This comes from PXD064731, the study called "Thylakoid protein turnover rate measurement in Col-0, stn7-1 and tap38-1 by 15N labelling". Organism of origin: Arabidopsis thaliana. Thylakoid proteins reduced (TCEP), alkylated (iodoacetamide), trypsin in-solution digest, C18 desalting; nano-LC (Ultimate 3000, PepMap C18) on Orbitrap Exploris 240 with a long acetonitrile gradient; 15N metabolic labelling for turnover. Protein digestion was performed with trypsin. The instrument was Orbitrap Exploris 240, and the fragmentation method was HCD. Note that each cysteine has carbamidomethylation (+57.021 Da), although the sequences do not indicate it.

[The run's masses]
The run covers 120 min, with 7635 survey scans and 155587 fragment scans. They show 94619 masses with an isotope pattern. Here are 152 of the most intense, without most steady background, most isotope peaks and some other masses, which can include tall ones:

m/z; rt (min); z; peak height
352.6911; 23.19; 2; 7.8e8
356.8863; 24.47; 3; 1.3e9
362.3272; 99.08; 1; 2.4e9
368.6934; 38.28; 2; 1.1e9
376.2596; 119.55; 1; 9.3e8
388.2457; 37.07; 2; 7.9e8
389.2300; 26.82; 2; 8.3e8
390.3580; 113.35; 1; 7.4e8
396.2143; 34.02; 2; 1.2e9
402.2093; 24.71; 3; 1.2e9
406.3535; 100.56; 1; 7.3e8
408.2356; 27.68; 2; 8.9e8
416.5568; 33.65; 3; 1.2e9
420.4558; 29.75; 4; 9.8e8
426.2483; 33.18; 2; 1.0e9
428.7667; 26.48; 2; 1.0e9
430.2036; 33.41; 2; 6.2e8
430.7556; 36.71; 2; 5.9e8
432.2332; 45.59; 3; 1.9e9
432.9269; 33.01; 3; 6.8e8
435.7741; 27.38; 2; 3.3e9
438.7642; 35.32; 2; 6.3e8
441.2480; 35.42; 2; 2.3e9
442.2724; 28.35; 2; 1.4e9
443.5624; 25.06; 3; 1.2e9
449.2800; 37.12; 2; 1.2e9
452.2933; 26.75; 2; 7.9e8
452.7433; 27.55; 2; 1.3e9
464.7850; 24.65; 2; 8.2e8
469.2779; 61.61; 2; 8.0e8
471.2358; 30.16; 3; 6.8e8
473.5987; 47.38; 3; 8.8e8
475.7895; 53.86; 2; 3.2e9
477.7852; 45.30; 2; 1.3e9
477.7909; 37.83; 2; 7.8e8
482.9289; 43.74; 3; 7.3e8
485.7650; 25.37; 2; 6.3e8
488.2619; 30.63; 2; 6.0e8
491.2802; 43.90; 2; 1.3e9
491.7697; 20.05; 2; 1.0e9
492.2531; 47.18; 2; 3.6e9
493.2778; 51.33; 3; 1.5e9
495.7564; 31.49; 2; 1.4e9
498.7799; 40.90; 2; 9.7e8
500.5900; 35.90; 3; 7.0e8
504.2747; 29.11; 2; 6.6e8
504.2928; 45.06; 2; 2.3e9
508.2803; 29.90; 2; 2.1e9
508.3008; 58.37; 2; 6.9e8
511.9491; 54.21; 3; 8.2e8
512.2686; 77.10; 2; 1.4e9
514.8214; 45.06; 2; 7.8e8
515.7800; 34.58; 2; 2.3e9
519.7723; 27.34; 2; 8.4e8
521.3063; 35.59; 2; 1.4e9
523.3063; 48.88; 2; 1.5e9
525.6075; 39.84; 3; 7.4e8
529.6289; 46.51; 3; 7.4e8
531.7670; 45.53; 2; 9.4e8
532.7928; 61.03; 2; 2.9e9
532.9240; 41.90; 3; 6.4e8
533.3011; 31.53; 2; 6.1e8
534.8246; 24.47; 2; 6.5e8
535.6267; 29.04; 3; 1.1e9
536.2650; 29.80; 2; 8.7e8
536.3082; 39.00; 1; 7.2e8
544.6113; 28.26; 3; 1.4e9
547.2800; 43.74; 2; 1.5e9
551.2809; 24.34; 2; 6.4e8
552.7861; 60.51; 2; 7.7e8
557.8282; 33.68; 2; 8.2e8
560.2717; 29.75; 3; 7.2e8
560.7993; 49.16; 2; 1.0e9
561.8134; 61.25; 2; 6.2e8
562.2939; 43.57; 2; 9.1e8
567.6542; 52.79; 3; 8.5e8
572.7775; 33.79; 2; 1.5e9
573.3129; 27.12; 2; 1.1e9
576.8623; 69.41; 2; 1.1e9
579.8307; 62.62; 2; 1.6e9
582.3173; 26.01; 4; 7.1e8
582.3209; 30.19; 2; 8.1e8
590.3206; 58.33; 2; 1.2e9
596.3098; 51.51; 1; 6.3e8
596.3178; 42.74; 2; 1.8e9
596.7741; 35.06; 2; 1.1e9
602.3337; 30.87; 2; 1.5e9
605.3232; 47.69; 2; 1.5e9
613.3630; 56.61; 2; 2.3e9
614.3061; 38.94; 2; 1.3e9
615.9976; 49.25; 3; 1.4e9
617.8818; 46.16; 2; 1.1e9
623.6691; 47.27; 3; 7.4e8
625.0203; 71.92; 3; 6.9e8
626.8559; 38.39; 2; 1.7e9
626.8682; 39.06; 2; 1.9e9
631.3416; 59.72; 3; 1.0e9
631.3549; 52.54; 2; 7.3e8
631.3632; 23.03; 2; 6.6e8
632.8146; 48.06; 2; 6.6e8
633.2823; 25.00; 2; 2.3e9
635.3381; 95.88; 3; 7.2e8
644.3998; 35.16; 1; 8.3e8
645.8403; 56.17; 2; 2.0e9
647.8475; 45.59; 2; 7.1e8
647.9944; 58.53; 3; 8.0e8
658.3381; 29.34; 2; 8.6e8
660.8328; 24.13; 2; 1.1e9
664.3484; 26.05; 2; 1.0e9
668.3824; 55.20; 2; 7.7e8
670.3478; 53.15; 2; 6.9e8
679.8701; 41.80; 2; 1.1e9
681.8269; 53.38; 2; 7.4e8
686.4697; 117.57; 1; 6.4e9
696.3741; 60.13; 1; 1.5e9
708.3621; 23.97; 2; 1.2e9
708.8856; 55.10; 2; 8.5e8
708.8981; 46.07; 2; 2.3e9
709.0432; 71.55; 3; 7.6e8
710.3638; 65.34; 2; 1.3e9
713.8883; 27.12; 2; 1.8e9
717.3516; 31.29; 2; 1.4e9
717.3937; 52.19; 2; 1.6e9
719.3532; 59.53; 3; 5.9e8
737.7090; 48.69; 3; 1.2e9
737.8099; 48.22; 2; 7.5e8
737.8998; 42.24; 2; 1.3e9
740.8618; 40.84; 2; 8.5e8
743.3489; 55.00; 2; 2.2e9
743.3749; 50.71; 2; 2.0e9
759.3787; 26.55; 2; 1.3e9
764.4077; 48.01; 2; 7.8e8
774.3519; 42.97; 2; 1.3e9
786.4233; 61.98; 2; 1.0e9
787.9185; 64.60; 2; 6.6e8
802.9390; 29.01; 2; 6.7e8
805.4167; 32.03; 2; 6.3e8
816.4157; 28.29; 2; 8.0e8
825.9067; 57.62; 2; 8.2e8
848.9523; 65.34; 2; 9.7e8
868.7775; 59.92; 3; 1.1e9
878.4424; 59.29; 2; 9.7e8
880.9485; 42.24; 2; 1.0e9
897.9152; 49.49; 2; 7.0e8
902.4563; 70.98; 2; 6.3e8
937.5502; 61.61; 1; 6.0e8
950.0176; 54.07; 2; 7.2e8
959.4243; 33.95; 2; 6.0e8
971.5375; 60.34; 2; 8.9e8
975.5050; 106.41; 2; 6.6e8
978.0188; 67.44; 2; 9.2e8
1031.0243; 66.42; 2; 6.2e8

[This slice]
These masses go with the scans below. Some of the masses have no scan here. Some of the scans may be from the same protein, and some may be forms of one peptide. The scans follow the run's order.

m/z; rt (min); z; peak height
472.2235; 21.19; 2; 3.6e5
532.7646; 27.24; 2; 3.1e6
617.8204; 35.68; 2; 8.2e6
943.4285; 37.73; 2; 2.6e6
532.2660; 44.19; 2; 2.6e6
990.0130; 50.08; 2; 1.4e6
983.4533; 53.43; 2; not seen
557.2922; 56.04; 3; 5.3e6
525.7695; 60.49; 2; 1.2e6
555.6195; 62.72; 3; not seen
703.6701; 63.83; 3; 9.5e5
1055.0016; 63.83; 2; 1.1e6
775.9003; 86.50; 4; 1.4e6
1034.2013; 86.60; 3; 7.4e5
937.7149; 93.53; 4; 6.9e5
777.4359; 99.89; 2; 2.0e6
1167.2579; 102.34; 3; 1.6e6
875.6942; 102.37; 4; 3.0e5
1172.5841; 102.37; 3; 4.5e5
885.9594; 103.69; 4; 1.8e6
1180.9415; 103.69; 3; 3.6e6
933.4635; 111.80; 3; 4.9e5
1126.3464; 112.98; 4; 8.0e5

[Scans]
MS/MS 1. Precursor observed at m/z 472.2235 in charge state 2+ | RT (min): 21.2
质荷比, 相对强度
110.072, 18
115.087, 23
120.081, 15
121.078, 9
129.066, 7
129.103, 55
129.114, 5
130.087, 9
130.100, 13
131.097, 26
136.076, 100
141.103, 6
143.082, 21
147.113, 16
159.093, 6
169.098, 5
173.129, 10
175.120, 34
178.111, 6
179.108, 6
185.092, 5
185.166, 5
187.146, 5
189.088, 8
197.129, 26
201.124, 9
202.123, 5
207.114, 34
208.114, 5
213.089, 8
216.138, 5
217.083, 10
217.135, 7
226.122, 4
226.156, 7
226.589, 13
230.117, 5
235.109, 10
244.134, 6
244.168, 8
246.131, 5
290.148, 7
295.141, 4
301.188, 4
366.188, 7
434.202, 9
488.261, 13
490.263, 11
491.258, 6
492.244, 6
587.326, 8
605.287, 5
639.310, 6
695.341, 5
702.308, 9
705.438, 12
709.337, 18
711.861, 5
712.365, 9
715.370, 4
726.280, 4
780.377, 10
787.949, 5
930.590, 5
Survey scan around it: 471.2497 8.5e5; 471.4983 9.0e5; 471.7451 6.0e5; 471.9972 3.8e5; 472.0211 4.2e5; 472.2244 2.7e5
Putative IDs: {"YAMQTAMK": "low, 45%"}
Protein: Protein TIC 40, chloroplastic (TIC40, Q9FMD5), if the peptide is right
Annotated peaks:
  136.076 immonium Y
  129.103 y1-H2O
  207.114 a2
  709.337 y6
  147.113 y1
  780.377 y7
  235.109 b2
  130.087 y1-NH3

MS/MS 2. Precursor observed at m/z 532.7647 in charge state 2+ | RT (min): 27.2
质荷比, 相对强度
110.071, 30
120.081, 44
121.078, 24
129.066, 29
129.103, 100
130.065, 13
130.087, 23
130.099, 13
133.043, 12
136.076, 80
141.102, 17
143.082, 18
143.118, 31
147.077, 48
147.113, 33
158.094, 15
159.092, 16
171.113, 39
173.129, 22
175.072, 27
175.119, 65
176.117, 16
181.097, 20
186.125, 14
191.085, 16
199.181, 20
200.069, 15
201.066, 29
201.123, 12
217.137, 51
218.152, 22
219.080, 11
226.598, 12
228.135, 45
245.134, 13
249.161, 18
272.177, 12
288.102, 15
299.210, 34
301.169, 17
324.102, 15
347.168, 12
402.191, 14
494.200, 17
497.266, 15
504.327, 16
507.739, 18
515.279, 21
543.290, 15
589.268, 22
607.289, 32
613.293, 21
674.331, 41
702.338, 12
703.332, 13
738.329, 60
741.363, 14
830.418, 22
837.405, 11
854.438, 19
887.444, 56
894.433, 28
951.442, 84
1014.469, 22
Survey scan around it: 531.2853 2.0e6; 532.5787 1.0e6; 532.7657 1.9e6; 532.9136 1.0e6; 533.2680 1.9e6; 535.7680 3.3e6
Putative IDs: {"IGGVMIM(ox)GDR": "high, 99%"}
Protein: Magnesium-chelatase subunit ChlI-1, chloroplastic (CHLI1, P16127) (or a close relative)
Annotated peaks:
  951.442 y9
  175.119 y1
  738.329 y6
  887.444 y9-CH4SO
  228.135 b3
  674.331 y6-CH4SO
  171.113 b2
  607.289 y5
  143.118 a2
  830.418 y8-CH4SO
  494.200 y4
  158.094 y1-NH3
  543.290 y5-CH4SO
  347.168 y3
  837.405 y7

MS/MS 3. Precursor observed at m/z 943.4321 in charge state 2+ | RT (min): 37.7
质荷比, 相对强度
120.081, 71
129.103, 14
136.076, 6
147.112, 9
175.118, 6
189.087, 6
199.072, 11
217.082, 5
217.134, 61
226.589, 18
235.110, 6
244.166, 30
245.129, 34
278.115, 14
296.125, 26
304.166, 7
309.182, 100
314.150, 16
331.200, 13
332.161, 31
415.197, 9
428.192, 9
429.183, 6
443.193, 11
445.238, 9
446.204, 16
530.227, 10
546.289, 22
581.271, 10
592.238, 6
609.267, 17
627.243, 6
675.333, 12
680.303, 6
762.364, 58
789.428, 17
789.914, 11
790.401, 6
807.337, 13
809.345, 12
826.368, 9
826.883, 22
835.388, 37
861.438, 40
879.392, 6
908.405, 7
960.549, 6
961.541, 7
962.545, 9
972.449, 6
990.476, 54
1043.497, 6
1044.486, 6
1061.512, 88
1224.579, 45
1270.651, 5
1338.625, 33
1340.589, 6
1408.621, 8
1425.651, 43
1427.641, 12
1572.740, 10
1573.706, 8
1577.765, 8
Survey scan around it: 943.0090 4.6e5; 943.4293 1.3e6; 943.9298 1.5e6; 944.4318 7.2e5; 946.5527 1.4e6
Putative IDs: {"ESPFSNYAEVSETNSPK": "high, 99%"}
Protein: Protein TIC 40, chloroplastic (TIC40, Q9FMD5)
Annotated peaks:
  1061.512 y10
  120.081 immonium F
  217.134 internal PF-CO
  762.364 y7
  990.476 y9
  1224.579 y11
  1425.651 y13
  861.438 y8
  835.388 y15++
  245.129 internal PF
  1338.625 y12
  332.161 internal SPF
  244.166 y2
  296.125 b3-H2O
  826.883 y15-NH3++
  546.289 y5
  609.267 internal PFSNY
  446.204 internal PFSN
  314.150 internal SPF-H2O
  129.103 y1-H2O
  278.115 internal NY
  331.200 y3
  807.337 b7-H2O
  675.333 y6
  199.072 b2-H2O
  443.193 b4-H2O
  1572.740 y14
  530.227 b5-H2O
  445.238 y4
  147.112 y1
  1408.621 y13-NH3
  680.303 internal PFSNYA
  1043.497 y10-H2O
  235.110 internal FS
  189.087 a2
  1044.486 y10-NH3
  136.076 immonium Y
  217.082 b2

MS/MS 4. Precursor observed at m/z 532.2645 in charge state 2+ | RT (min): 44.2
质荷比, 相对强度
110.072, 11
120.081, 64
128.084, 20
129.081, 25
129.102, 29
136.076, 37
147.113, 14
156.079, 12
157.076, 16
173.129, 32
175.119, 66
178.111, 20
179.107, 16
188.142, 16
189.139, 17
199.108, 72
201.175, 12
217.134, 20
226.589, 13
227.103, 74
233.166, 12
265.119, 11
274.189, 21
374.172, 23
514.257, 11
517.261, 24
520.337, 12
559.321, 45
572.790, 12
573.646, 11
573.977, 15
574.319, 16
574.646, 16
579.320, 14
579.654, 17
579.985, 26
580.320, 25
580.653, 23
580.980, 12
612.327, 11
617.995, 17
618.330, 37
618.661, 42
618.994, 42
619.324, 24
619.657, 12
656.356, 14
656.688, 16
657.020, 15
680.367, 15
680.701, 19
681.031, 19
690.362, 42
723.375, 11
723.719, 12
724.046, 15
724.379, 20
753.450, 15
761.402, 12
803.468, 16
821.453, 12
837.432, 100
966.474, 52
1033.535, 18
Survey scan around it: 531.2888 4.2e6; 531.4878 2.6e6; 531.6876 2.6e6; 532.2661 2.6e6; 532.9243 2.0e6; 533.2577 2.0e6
Putative IDs: {"PEFMGVEVR": "high, 99%"}
Protein: Magnesium-chelatase subunit ChlI-1, chloroplastic (CHLI1, P16127)
Annotated peaks:
  837.432 y7
  227.103 b2
  199.108 a2
  175.119 y1
  120.081 immonium F
  966.474 y8
  559.321 y5
  690.362 y6
  374.172 b3
  274.189 y2

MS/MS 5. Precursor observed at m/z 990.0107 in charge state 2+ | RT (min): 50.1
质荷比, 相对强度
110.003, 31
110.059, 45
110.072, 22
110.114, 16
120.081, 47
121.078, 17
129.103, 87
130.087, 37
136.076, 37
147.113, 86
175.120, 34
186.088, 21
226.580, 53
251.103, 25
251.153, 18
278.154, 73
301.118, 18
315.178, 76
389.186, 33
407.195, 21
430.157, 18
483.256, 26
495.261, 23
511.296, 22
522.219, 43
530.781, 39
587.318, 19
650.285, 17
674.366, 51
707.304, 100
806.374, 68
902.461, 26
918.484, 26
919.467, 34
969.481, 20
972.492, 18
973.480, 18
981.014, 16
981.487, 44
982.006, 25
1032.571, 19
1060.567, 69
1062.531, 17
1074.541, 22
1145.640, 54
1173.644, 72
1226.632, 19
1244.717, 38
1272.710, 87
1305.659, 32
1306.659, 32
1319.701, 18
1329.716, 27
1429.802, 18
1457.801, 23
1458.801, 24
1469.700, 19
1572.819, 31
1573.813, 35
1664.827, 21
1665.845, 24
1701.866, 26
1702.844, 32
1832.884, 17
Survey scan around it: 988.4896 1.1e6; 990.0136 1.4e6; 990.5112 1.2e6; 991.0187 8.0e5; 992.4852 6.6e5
Putative IDs: {"SARPVYPFAAIVGQDEMK": "high, 99%"}
Protein: Magnesium-chelatase subunit ChlI-1, chloroplastic (CHLI1, P16127) (or a close relative)
Annotated peaks:
  707.304 y6
  1272.710 b12
  129.103 y1-H2O
  147.113 y1
  315.178 b3
  278.154 y2
  1173.644 b11
  1060.567 b10
  806.374 y7
  674.366 b6
  120.081 immonium F
  981.487 p-NH3++
  522.219 y4
  530.781 b10++
  1244.717 a12
  130.087 y1-NH3
  136.076 immonium Y
  1573.813 b15 iso1
  919.467 y8
  389.186 y3-H2O
  1306.659 y12 iso1
  1305.659 y12
  1572.819 b15
  1329.716 b13
  902.461 y16-NH3++
  918.484 b8
  1701.866 b16
  1458.801 b14 iso1
  495.261 b9++
  1457.801 b14
  511.296 b5
  186.088 internal GQ
  1664.827 y15
  407.195 y3
  587.318 b11++
  1032.571 a10
  972.492 b9-NH3
  1429.802 a14
  430.157 internal GQDE
  973.480 y9-NH3
  650.285 y5
  1832.884 b17
  981.014 p-H2O++

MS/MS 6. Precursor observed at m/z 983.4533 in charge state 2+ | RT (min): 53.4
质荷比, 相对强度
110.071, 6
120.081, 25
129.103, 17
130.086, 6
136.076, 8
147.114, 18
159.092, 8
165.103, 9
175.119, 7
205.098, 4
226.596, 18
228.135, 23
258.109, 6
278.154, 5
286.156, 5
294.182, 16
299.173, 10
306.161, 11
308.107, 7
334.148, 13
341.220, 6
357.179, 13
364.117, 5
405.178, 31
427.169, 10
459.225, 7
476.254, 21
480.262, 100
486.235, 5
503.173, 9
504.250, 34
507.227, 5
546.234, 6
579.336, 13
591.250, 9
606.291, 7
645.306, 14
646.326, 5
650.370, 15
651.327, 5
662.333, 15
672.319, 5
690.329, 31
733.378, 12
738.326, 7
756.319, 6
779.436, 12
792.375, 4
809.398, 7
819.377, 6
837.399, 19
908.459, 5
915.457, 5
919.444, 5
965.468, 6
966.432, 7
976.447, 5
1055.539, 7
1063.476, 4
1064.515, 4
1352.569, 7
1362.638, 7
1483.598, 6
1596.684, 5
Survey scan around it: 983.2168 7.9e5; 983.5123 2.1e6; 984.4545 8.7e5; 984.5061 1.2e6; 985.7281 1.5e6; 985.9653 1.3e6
Putative IDs: {"VQAALMECSENPMNIMK": "fairly high, 90%"}
Protein: Protein TIC 40, chloroplastic (TIC40, Q9FMD5)
Annotated peaks:
  228.135 b2
  147.114 y1
  129.103 y1-H2O
  733.378 y6
  299.173 b3
  1352.569 y11
  1483.598 y12
  130.086 y1-NH3
  976.447 y8
  1596.684 y13
  278.154 y2
  1063.476 y9

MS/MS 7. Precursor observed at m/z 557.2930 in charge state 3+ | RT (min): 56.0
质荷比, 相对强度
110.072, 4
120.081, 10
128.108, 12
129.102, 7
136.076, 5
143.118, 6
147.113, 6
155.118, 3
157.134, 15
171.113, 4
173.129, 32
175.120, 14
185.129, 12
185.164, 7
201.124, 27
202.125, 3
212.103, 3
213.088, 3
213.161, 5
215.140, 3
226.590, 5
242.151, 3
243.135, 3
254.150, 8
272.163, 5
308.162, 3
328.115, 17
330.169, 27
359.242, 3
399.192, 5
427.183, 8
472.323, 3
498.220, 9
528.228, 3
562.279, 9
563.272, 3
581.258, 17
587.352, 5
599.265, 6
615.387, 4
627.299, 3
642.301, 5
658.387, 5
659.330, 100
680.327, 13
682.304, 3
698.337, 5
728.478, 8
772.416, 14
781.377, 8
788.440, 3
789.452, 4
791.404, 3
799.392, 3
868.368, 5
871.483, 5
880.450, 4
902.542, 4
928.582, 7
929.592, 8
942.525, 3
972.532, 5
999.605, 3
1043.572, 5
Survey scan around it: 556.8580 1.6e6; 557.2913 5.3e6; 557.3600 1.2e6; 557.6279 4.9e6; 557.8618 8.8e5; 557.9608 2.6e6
Putative IDs: {"VTPDDVATVIPNCLR": "high, 99%"}
Protein: Magnesium-chelatase subunit ChlI-1, chloroplastic (CHLI1, P16127)
Annotated peaks:
  659.330 y5
  173.129 a2
  201.124 b2
  330.169 y5++
  328.115 internal PDD
  772.416 y6
  175.120 y1
  680.327 b7-H2O
  498.220 internal PDDVA
  562.279 y4
  254.150 internal VAT-H2O
  427.183 internal PDDV
  781.377 b8-H2O
  185.164 internal VI-CO
  143.118 internal VA-CO
  272.163 internal VAT
  972.532 y8
  213.161 internal VI
  871.483 y7
  698.337 b7
  642.301 y5-NH3
  1043.572 y9
  880.450 b9-H2O
  171.113 internal VA
  202.125 b2 iso1
  212.103 internal PN
  627.299 b6
  528.228 b5
  799.392 b8
  213.088 internal PD

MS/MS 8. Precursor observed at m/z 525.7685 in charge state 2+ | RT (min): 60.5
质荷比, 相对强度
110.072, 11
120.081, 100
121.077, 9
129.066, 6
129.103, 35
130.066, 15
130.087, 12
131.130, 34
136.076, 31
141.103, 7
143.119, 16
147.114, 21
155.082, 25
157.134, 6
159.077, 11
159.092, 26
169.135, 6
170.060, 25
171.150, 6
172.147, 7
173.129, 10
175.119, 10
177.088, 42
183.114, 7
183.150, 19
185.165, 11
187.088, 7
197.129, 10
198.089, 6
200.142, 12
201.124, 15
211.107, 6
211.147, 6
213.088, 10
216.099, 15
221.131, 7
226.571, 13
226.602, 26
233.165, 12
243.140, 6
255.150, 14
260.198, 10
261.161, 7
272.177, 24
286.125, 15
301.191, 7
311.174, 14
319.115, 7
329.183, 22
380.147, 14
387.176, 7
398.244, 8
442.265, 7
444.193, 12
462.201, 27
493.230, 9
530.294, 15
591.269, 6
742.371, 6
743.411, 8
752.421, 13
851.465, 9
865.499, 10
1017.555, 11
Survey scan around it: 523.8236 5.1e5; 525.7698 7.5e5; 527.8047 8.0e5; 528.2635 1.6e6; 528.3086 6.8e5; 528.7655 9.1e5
Putative IDs: {"ISQLFPGMTG": "high, 99%"}
Protein: Protein TIC 40, chloroplastic (TIC40, Q9FMD5)
Annotated peaks:
  120.081 immonium F
  177.088 y2
  462.201 y5
  329.183 b3
  201.124 b2
  286.125 internal PGM
  311.174 b3-H2O
  444.193 y5-H2O
  159.077 y2-H2O
  173.129 a2
  743.411 b7
  183.114 b2-H2O
  301.191 a3
  442.265 b4

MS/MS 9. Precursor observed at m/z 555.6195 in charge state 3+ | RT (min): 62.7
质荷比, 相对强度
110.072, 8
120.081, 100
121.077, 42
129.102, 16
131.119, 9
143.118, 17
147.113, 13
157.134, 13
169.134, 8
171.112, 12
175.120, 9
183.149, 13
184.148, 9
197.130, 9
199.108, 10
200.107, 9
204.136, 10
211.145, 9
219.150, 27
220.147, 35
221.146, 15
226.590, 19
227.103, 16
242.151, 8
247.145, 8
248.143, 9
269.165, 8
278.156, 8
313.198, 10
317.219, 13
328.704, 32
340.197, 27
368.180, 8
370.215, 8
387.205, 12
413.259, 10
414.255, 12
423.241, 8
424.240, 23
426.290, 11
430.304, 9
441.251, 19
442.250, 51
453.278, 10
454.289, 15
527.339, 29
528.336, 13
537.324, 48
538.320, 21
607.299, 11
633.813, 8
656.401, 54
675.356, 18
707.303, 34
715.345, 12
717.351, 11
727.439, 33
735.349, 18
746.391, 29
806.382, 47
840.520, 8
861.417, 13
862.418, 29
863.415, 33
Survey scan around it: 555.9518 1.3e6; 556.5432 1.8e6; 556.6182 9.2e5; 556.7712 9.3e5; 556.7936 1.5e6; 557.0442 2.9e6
Against scan 5, this peptide measures about 314.17 Da lighter. The peaks in common include scan 5's y1, y2, y6 and y7. Moved by the same mass: scan 5's b5 to 197.130 (b2 here), b10 to 746.391 (b7 here).
Putative IDs: {"PVYPFAAIVGQDEMK": "high, 99%"}
Protein: Magnesium-chelatase subunit ChlI-1, chloroplastic (CHLI1, P16127) (or a close relative)
Annotated peaks:
  120.081 immonium F
  806.382 y7
  707.303 y6
  746.391 b7
  675.356 b6
  129.102 y1-H2O
  147.113 y1
  387.205 internal PFAA
  197.130 b2
  278.156 y2
  169.134 a2

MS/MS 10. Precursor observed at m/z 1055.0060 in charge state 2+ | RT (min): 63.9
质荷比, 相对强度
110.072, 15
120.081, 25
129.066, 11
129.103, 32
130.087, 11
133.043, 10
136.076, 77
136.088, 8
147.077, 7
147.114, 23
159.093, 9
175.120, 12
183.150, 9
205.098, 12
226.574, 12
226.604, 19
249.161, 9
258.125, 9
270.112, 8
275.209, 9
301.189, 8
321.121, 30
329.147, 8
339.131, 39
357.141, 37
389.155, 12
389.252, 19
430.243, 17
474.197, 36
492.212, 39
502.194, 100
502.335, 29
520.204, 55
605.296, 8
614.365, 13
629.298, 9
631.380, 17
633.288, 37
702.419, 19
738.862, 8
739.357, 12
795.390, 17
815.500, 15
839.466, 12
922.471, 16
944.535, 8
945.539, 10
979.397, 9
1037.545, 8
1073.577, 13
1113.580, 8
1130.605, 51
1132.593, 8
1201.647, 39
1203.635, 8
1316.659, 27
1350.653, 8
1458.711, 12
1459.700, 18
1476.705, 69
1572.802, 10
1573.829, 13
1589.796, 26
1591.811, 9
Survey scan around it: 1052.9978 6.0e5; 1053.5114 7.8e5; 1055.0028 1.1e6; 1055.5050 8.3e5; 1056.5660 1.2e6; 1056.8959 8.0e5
Putative IDs: {"(pyro)-QASSYICDAGEELAELNKK": "high, 99%"}
Protein: Zeta-carotene desaturase, chloroplastic/chromoplastic (ZDS1, Q38893)
Annotated peaks:
  502.194 b5-H2O
  136.076 immonium Y
  1476.705 y13
  520.204 b5
  1130.605 y10
  339.131 b4-H2O
  1201.647 y11
  492.212 a5
  633.288 b6
  357.141 b4
  129.103 y1-H2O
  502.335 y4
  1316.659 y12
  1589.796 y14
  147.114 y1
  389.252 y3
  702.419 y6
  1459.700 y13-NH3
  795.390 y14++
  631.380 y5
  815.500 y7
  1073.577 y9
  739.357 y13++ iso1
  1458.711 y13-H2O
  129.066 internal AG
  130.087 y1-NH3
  133.043 immonium C(cam)
  275.209 y2
  979.397 b9
  270.112 b3
  1113.580 y10-NH3
  738.862 y13++
  944.535 y8
  329.147 a4
  605.296 a6

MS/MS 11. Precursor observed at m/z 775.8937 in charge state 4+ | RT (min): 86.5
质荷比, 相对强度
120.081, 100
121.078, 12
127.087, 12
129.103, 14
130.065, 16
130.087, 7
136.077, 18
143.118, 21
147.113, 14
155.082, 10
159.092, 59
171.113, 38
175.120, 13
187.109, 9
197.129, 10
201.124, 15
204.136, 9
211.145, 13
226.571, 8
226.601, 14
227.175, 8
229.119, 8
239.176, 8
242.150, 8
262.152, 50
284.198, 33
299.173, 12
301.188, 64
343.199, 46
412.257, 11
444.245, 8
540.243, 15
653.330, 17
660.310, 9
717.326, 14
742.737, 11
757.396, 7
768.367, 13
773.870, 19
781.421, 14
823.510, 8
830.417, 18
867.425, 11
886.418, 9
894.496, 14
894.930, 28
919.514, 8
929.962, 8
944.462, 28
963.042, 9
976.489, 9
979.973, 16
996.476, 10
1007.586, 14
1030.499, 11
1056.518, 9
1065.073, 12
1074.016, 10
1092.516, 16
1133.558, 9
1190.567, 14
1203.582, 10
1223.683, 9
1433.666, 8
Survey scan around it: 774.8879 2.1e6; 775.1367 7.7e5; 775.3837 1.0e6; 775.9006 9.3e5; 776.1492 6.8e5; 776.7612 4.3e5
Putative IDs: {"VAIIGAGLAGMSTAVELLDQGHEVDIYDSR": "high, 99%"}
Protein: Zeta-carotene desaturase, chloroplastic/chromoplastic (ZDS1, Q38893)
Annotated peaks:
  262.152 y2
  171.113 b2
  284.198 b3
  944.462 y16++
  894.930 y15++
  143.118 a2
  773.870 y13++
  830.417 y14++
  136.077 immonium Y
  653.330 y5
  979.973 y17++
  540.243 y4
  1190.567 y10
  717.326 y12++
  175.120 y1
  768.367 y6
  299.173 internal IGAG
  1030.499 y18++
  867.425 y7
  996.476 y8
  1074.016 y19++
  1203.582 y22++
  886.418 y15-NH3++
  242.150 internal IGA
  823.510 b10
  1433.666 y12

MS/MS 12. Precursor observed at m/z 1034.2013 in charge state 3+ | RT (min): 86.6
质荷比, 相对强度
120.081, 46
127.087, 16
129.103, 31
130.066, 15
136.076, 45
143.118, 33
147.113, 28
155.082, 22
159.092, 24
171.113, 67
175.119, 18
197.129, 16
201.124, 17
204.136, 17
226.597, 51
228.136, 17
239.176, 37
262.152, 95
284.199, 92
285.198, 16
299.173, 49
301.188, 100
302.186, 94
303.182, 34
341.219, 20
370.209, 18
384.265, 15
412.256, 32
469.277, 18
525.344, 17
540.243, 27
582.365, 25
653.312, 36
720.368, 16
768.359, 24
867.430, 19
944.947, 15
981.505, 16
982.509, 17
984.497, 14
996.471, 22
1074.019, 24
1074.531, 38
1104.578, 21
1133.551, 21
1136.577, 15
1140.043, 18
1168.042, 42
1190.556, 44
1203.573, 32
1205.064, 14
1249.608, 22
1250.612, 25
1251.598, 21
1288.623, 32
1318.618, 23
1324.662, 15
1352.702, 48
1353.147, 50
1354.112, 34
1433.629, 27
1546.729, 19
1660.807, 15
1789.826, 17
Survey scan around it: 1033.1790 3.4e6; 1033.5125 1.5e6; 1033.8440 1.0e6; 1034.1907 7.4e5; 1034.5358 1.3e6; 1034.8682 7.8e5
Same neutral mass as scan 11, at another charge and at about the same time. Shared peaks include scan 11's y2, y4, y6, y7, y8, y10, y19++ and y22++.
Putative IDs: {"VAIIGAGLAGMSTAVELLDQGHEVDIYDSR": "high, 99%"}
Protein: Zeta-carotene desaturase, chloroplastic/chromoplastic (ZDS1, Q38893)
Annotated peaks:
  262.152 y2
  284.199 b3
  171.113 b2
  299.173 internal IGAG
  136.076 immonium Y
  1190.556 y10
  1168.042 y21++
  143.118 a2
  1288.623 y24++
  1203.573 y22++
  1433.629 y12
  540.243 y4
  582.365 b7
  768.359 y6
  1074.019 y19++
  1318.618 y11
  996.471 y8
  1133.551 y9
  1251.598 y23-NH3++
  1546.729 y13
  867.430 y7
  175.119 y1
  525.344 b6

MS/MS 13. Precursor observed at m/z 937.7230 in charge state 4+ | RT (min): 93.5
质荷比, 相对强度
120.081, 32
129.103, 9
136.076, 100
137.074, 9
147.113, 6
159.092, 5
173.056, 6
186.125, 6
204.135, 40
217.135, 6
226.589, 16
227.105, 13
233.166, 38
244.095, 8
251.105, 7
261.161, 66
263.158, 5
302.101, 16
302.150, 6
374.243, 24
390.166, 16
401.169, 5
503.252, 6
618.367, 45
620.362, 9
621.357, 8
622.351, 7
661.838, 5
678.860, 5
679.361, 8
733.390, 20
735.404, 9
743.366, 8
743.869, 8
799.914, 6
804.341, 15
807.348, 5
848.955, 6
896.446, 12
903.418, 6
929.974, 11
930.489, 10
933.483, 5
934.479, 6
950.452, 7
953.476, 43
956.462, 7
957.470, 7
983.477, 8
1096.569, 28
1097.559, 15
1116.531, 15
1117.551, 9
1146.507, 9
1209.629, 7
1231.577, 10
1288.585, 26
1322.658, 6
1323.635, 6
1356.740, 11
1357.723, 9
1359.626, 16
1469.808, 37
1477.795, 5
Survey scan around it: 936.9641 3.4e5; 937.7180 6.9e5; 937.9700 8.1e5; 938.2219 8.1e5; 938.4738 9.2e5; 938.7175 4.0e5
Putative IDs: unidentified

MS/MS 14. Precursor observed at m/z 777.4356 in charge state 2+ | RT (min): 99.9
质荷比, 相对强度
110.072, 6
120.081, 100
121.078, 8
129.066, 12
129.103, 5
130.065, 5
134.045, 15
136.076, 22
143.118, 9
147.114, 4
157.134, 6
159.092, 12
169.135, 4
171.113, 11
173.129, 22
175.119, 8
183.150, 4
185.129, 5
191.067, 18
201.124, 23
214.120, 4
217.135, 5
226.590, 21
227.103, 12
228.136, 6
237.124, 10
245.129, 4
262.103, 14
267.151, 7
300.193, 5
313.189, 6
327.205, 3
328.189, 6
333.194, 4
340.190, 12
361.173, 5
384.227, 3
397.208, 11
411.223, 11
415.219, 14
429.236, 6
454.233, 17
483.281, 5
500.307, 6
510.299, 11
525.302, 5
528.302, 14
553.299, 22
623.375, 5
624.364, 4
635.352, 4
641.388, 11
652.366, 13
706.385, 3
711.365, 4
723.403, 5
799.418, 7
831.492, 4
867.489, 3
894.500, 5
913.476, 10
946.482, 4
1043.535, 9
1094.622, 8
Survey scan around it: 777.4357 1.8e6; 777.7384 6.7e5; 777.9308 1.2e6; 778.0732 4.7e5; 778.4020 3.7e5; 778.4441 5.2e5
Putative IDs: {"SLVDLLPEINVVAGD": "high, 99%"}
Protein: Magnesium-chelatase subunit ChlI-1, chloroplastic (CHLI1, P16127)
Annotated peaks:
  201.124 b2
  173.129 a2
  553.299 internal PEINV
  191.067 y2
  454.233 internal PEIN
  134.045 y1
  528.302 b5
  262.103 y3
  415.219 b4
  652.366 internal PEINVV
  340.190 internal LPE
  641.388 b6
  510.299 b5-H2O
  397.208 b4-H2O
  913.476 y9
  1094.622 b10
  500.307 a5
  313.189 internal NVV
  328.189 internal LVD
  228.136 internal VAG
  623.375 b6-H2O
  300.193 b3
  361.173 y4
  327.205 internal INV
  867.489 b8
  384.227 internal NVVA

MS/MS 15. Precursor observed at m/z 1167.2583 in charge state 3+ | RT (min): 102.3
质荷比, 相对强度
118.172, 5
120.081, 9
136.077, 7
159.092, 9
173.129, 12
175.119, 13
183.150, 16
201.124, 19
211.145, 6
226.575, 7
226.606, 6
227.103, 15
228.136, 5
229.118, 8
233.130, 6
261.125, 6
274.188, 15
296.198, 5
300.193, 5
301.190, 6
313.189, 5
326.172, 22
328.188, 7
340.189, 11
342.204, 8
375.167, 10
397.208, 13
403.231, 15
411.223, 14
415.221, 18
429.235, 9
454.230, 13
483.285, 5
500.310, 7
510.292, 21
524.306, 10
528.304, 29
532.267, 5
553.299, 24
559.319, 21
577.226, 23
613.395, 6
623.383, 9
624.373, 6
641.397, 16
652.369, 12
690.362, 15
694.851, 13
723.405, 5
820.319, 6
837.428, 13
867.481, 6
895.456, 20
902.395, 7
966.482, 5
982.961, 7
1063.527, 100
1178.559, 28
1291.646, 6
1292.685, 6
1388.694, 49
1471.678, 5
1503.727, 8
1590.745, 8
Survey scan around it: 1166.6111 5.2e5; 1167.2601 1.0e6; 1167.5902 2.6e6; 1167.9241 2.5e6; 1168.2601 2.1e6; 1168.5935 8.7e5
Compared with scan 14, this peptide measures about 1945.90 Da heavier. Recurring here: that scan's b2, b3, b4, b5, b6 and b8.
Putative IDs: {"SLVDLLPEINVVAGDPYNSDPIDPEFMGVEVR": "high, 99%"}
Protein: Magnesium-chelatase subunit ChlI-1, chloroplastic (CHLI1, P16127)
Annotated peaks:
  1063.527 y9
  1388.694 y12
  528.304 b5
  1178.559 y10
  553.299 internal PEINV
  577.226 internal PYNSD
  326.172 internal DPI
  510.292 b5-H2O
  559.319 y5
  201.124 b2
  415.221 b4
  641.397 b6
  183.150 internal LP-CO
  227.103 internal PE
  274.188 y2
  403.231 y3
  690.362 y6
  397.208 b4-H2O
  175.119 y1
  454.230 internal PEIN
  837.428 y7
  694.851 y12++
  652.369 internal PEINVV
  173.129 a2
  340.189 internal LPE
  375.167 internal PYN
  623.383 b6-H2O
  120.081 immonium F
  1503.727 y13
  342.204 internal DLL
  1590.745 y14
  229.118 internal DL
  328.188 internal LVD
  136.077 immonium Y
  500.310 a5
  982.961 y17++
  613.395 a6
  211.145 internal LP
  233.130 internal PY-CO
  261.125 internal PY
  1291.646 y11
  867.481 b8
  532.267 y9++
  300.193 b3
  313.189 internal NVV
  966.482 y8
  228.136 internal IN

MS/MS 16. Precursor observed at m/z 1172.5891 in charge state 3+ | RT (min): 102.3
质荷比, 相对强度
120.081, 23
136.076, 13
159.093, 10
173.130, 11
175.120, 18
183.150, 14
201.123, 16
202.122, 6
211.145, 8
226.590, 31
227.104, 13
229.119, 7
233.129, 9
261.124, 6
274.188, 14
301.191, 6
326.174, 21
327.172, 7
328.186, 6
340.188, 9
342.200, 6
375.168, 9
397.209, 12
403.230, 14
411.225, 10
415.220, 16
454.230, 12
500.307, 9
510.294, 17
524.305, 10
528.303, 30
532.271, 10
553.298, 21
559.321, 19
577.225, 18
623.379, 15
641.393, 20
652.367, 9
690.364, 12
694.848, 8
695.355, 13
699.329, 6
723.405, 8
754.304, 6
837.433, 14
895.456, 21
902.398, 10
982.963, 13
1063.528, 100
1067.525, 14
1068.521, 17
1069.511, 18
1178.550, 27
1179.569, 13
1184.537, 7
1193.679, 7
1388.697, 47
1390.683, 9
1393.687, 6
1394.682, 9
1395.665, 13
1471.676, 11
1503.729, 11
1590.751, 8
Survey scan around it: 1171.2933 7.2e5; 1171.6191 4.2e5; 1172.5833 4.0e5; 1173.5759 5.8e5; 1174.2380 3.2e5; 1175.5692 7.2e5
Relative to scan 15, the neutral mass is about 15.99 Da heavier. Shared peaks include that scan's y7, y9, y9++, y10, y12, y12++, y13 and y14.
Putative IDs: {"SLVDLLPEINVVAGDP(ox)YNSDPIDPEFMGVEVR": "low, 55%", "SLVDLLP(ox)EINVVAGDPYNSDPIDPEFMGVEVR": "low, 40%"}
Protein: Magnesium-chelatase subunit ChlI-1, chloroplastic (CHLI1, P16127)
Annotated peaks (top candidate):
  1063.528 y9
  1388.697 y12
  528.303 b5
  1178.550 y10
  120.081 immonium F
  553.298 internal PEINV
  326.174 internal DPI
  641.393 b6
  559.321 y5
  175.120 y1
  510.294 b5-H2O
  415.220 b4
  201.123 b2
  623.379 b6-H2O
  183.150 internal LP-CO
  274.188 y2
  403.230 y3
  837.433 y7
  227.104 internal PE
  136.076 immonium Y
  695.355 y12++ iso1
  454.230 internal PEIN
  397.209 b4-H2O
  690.364 y6
  173.130 a2
  1503.729 y13
  532.271 y9++
  652.367 internal PEINVV
  500.307 a5
  340.188 internal LPE
  211.145 internal LP
  694.848 y12++
  1590.751 y14
  229.119 internal DL
  1193.679 b11
  328.186 internal LVD
  202.122 y3++

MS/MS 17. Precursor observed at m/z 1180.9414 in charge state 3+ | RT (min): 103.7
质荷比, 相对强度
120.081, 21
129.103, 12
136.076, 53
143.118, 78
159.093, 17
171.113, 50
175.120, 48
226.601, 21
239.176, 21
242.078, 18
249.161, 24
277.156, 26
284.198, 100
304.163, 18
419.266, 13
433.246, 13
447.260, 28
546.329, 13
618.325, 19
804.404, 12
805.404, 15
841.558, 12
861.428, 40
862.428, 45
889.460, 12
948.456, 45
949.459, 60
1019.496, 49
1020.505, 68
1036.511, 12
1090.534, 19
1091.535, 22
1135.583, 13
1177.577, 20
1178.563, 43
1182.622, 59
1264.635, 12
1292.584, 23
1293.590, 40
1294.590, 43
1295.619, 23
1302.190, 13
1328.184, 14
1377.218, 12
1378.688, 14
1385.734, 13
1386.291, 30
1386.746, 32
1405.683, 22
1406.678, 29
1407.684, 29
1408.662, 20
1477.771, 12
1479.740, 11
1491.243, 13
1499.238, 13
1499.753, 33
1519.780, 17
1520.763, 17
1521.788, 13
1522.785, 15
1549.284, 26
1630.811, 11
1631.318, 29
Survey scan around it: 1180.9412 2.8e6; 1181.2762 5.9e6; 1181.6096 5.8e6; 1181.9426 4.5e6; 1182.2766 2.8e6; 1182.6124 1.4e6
Putative IDs: {"GILYVDEVNLLDDHLVDVLLDSAASGWNTVER": "high, 99%"}
Protein: Magnesium-chelatase subunit ChlI-1, chloroplastic (CHLI1, P16127) (or a close relative)
Annotated peaks:
  284.198 b3
  143.118 a2
  1182.622 b21++
  136.076 immonium Y
  171.113 b2
  1019.496 y9
  175.120 y1
  948.456 y8
  861.428 y7
  1407.684 y13 iso2
  1406.678 y13 iso1
  447.260 b4
  277.156 internal LY
  249.161 internal LY-CO
  1292.584 y12
  1405.683 y13
  1091.535 y10 iso1
  1177.577 y11
  618.325 y5
  1090.534 y10
  304.163 y2
  159.093 immonium W
  419.266 a4
  546.329 b5
  804.404 y6
  889.460 b8

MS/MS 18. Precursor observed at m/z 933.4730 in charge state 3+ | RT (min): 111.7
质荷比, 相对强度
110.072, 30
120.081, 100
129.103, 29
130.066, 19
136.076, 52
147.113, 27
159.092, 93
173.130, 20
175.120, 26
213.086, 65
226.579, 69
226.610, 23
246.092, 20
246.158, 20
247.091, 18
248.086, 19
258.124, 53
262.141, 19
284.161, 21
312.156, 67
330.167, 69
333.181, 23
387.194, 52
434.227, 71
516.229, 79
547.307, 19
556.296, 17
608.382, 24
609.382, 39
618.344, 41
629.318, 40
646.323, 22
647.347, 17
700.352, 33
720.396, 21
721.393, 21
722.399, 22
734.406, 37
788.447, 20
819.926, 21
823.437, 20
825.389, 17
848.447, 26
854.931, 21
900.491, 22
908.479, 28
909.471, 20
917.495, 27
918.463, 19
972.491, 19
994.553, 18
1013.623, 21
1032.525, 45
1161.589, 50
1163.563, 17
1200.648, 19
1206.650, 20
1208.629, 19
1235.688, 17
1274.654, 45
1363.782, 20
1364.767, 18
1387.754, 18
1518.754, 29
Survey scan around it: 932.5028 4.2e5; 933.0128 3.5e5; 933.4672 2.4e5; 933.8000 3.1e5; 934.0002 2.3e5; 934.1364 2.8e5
Putative IDs: {"(ac)-STVGELACSYAVMILEDEGIAITADK": "fairly high, 90%"}
Protein: Pyruvate dehydrogenase E1 component subunit alpha (AT9943_LOCUS7, A0A7G2DRX4) (or a close relative)
Annotated peaks:
  516.229 b5
  434.227 y4
  330.167 b3
  312.156 b3-H2O
  213.086 b2-H2O
  136.076 immonium Y
  387.194 b4
  1032.525 y10
  1274.654 y12
  618.344 y6
  629.318 b6
  700.352 b7
  129.103 y1-H2O
  1518.754 y14
  147.113 y1
  917.495 y9
  333.181 y3
  788.447 y8
  547.307 y5
  262.141 y2
  1387.754 y13

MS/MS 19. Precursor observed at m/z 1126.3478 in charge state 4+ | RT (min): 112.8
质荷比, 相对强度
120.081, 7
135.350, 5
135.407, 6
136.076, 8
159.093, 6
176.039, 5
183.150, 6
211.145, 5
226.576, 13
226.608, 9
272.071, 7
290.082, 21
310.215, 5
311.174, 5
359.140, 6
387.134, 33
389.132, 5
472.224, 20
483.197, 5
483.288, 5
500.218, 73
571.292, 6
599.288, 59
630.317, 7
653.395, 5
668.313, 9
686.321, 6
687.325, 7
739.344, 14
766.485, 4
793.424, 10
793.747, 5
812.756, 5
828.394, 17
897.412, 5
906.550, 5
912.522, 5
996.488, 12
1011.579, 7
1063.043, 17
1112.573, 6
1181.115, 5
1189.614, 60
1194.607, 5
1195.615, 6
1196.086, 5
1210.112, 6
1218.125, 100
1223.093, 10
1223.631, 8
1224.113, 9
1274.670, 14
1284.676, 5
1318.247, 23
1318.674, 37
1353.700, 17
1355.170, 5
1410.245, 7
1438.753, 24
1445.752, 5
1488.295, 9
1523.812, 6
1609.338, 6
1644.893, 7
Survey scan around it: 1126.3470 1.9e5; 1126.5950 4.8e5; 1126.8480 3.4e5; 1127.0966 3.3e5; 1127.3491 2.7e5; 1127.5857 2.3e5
Putative IDs: not identified

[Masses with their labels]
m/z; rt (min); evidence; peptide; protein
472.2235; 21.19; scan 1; YAMQTAMK (only a guess); TIC40, if the peptide is right
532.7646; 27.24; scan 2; IGGVMIM(ox)GDR; CHLI1 (or a close relative)
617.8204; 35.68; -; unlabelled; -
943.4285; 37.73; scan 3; ESPFSNYAEVSETNSPK; TIC40
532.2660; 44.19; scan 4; PEFMGVEVR; CHLI1
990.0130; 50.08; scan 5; SARPVYPFAAIVGQDEMK; CHLI1 (or a close relative)
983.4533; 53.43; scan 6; VQAALMECSENPMNIMK; TIC40
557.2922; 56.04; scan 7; VTPDDVATVIPNCLR; CHLI1
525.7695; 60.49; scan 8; ISQLFPGMTG; TIC40
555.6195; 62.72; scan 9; PVYPFAAIVGQDEMK; CHLI1 (or a close relative)
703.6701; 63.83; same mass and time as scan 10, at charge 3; (pyro)-QASSYICDAGEELAELNKK; ZDS1
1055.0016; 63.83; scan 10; (pyro)-QASSYICDAGEELAELNKK; ZDS1
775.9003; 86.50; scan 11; VAIIGAGLAGMSTAVELLDQGHEVDIYDSR; ZDS1
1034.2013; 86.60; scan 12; VAIIGAGLAGMSTAVELLDQGHEVDIYDSR; ZDS1
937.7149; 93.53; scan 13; unlabelled; -
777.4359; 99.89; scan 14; SLVDLLPEINVVAGD; CHLI1
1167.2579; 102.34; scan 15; SLVDLLPEINVVAGDPYNSDPIDPEFMGVEVR; CHLI1
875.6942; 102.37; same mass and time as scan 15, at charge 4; SLVDLLPEINVVAGDPYNSDPIDPEFMGVEVR; CHLI1
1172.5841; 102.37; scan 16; SLVDLLPEINVVAGDP(ox)YNSDPIDPEFMGVEVR (site uncertain); CHLI1
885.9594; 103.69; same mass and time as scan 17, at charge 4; GILYVDEVNLLDDHLVDVLLDSAASGWNTVER; CHLI1 (or a close relative)
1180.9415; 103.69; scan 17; GILYVDEVNLLDDHLVDVLLDSAASGWNTVER; CHLI1 (or a close relative)
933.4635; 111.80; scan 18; (ac)-STVGELACSYAVMILEDEGIAITADK; Pyruvate dehydrogenase E1 component subunit alpha (A0A7G2DRX4) (or a close relative)
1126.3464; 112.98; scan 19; unlabelled; -

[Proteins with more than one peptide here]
- Scans 2, 4, 5, 7, 9, 14, 15, 16 and 17: 8 peptides of Magnesium-chelatase subunit ChlI-1, chloroplastic (CHLI1, P16127). These scans cover residues 83-100, 112-121, 131-162, 220-251 and 384-398 of its 424 residues. 4 of the peptides could also come from a close relative.
- Scans 3, 6 and 8: 3 peptides of Protein TIC 40, chloroplastic (TIC40, Q9FMD5). These scans cover residues 246-262, 408-424 and 438-447 of its 447 residues. Scan 1 may belong here too.
- Scans 10, 11 and 12: 2 peptides of Zeta-carotene desaturase, chloroplastic/chromoplastic (ZDS1, Q38893). These scans cover residues 59-88 and 525-543 of its 558 residues.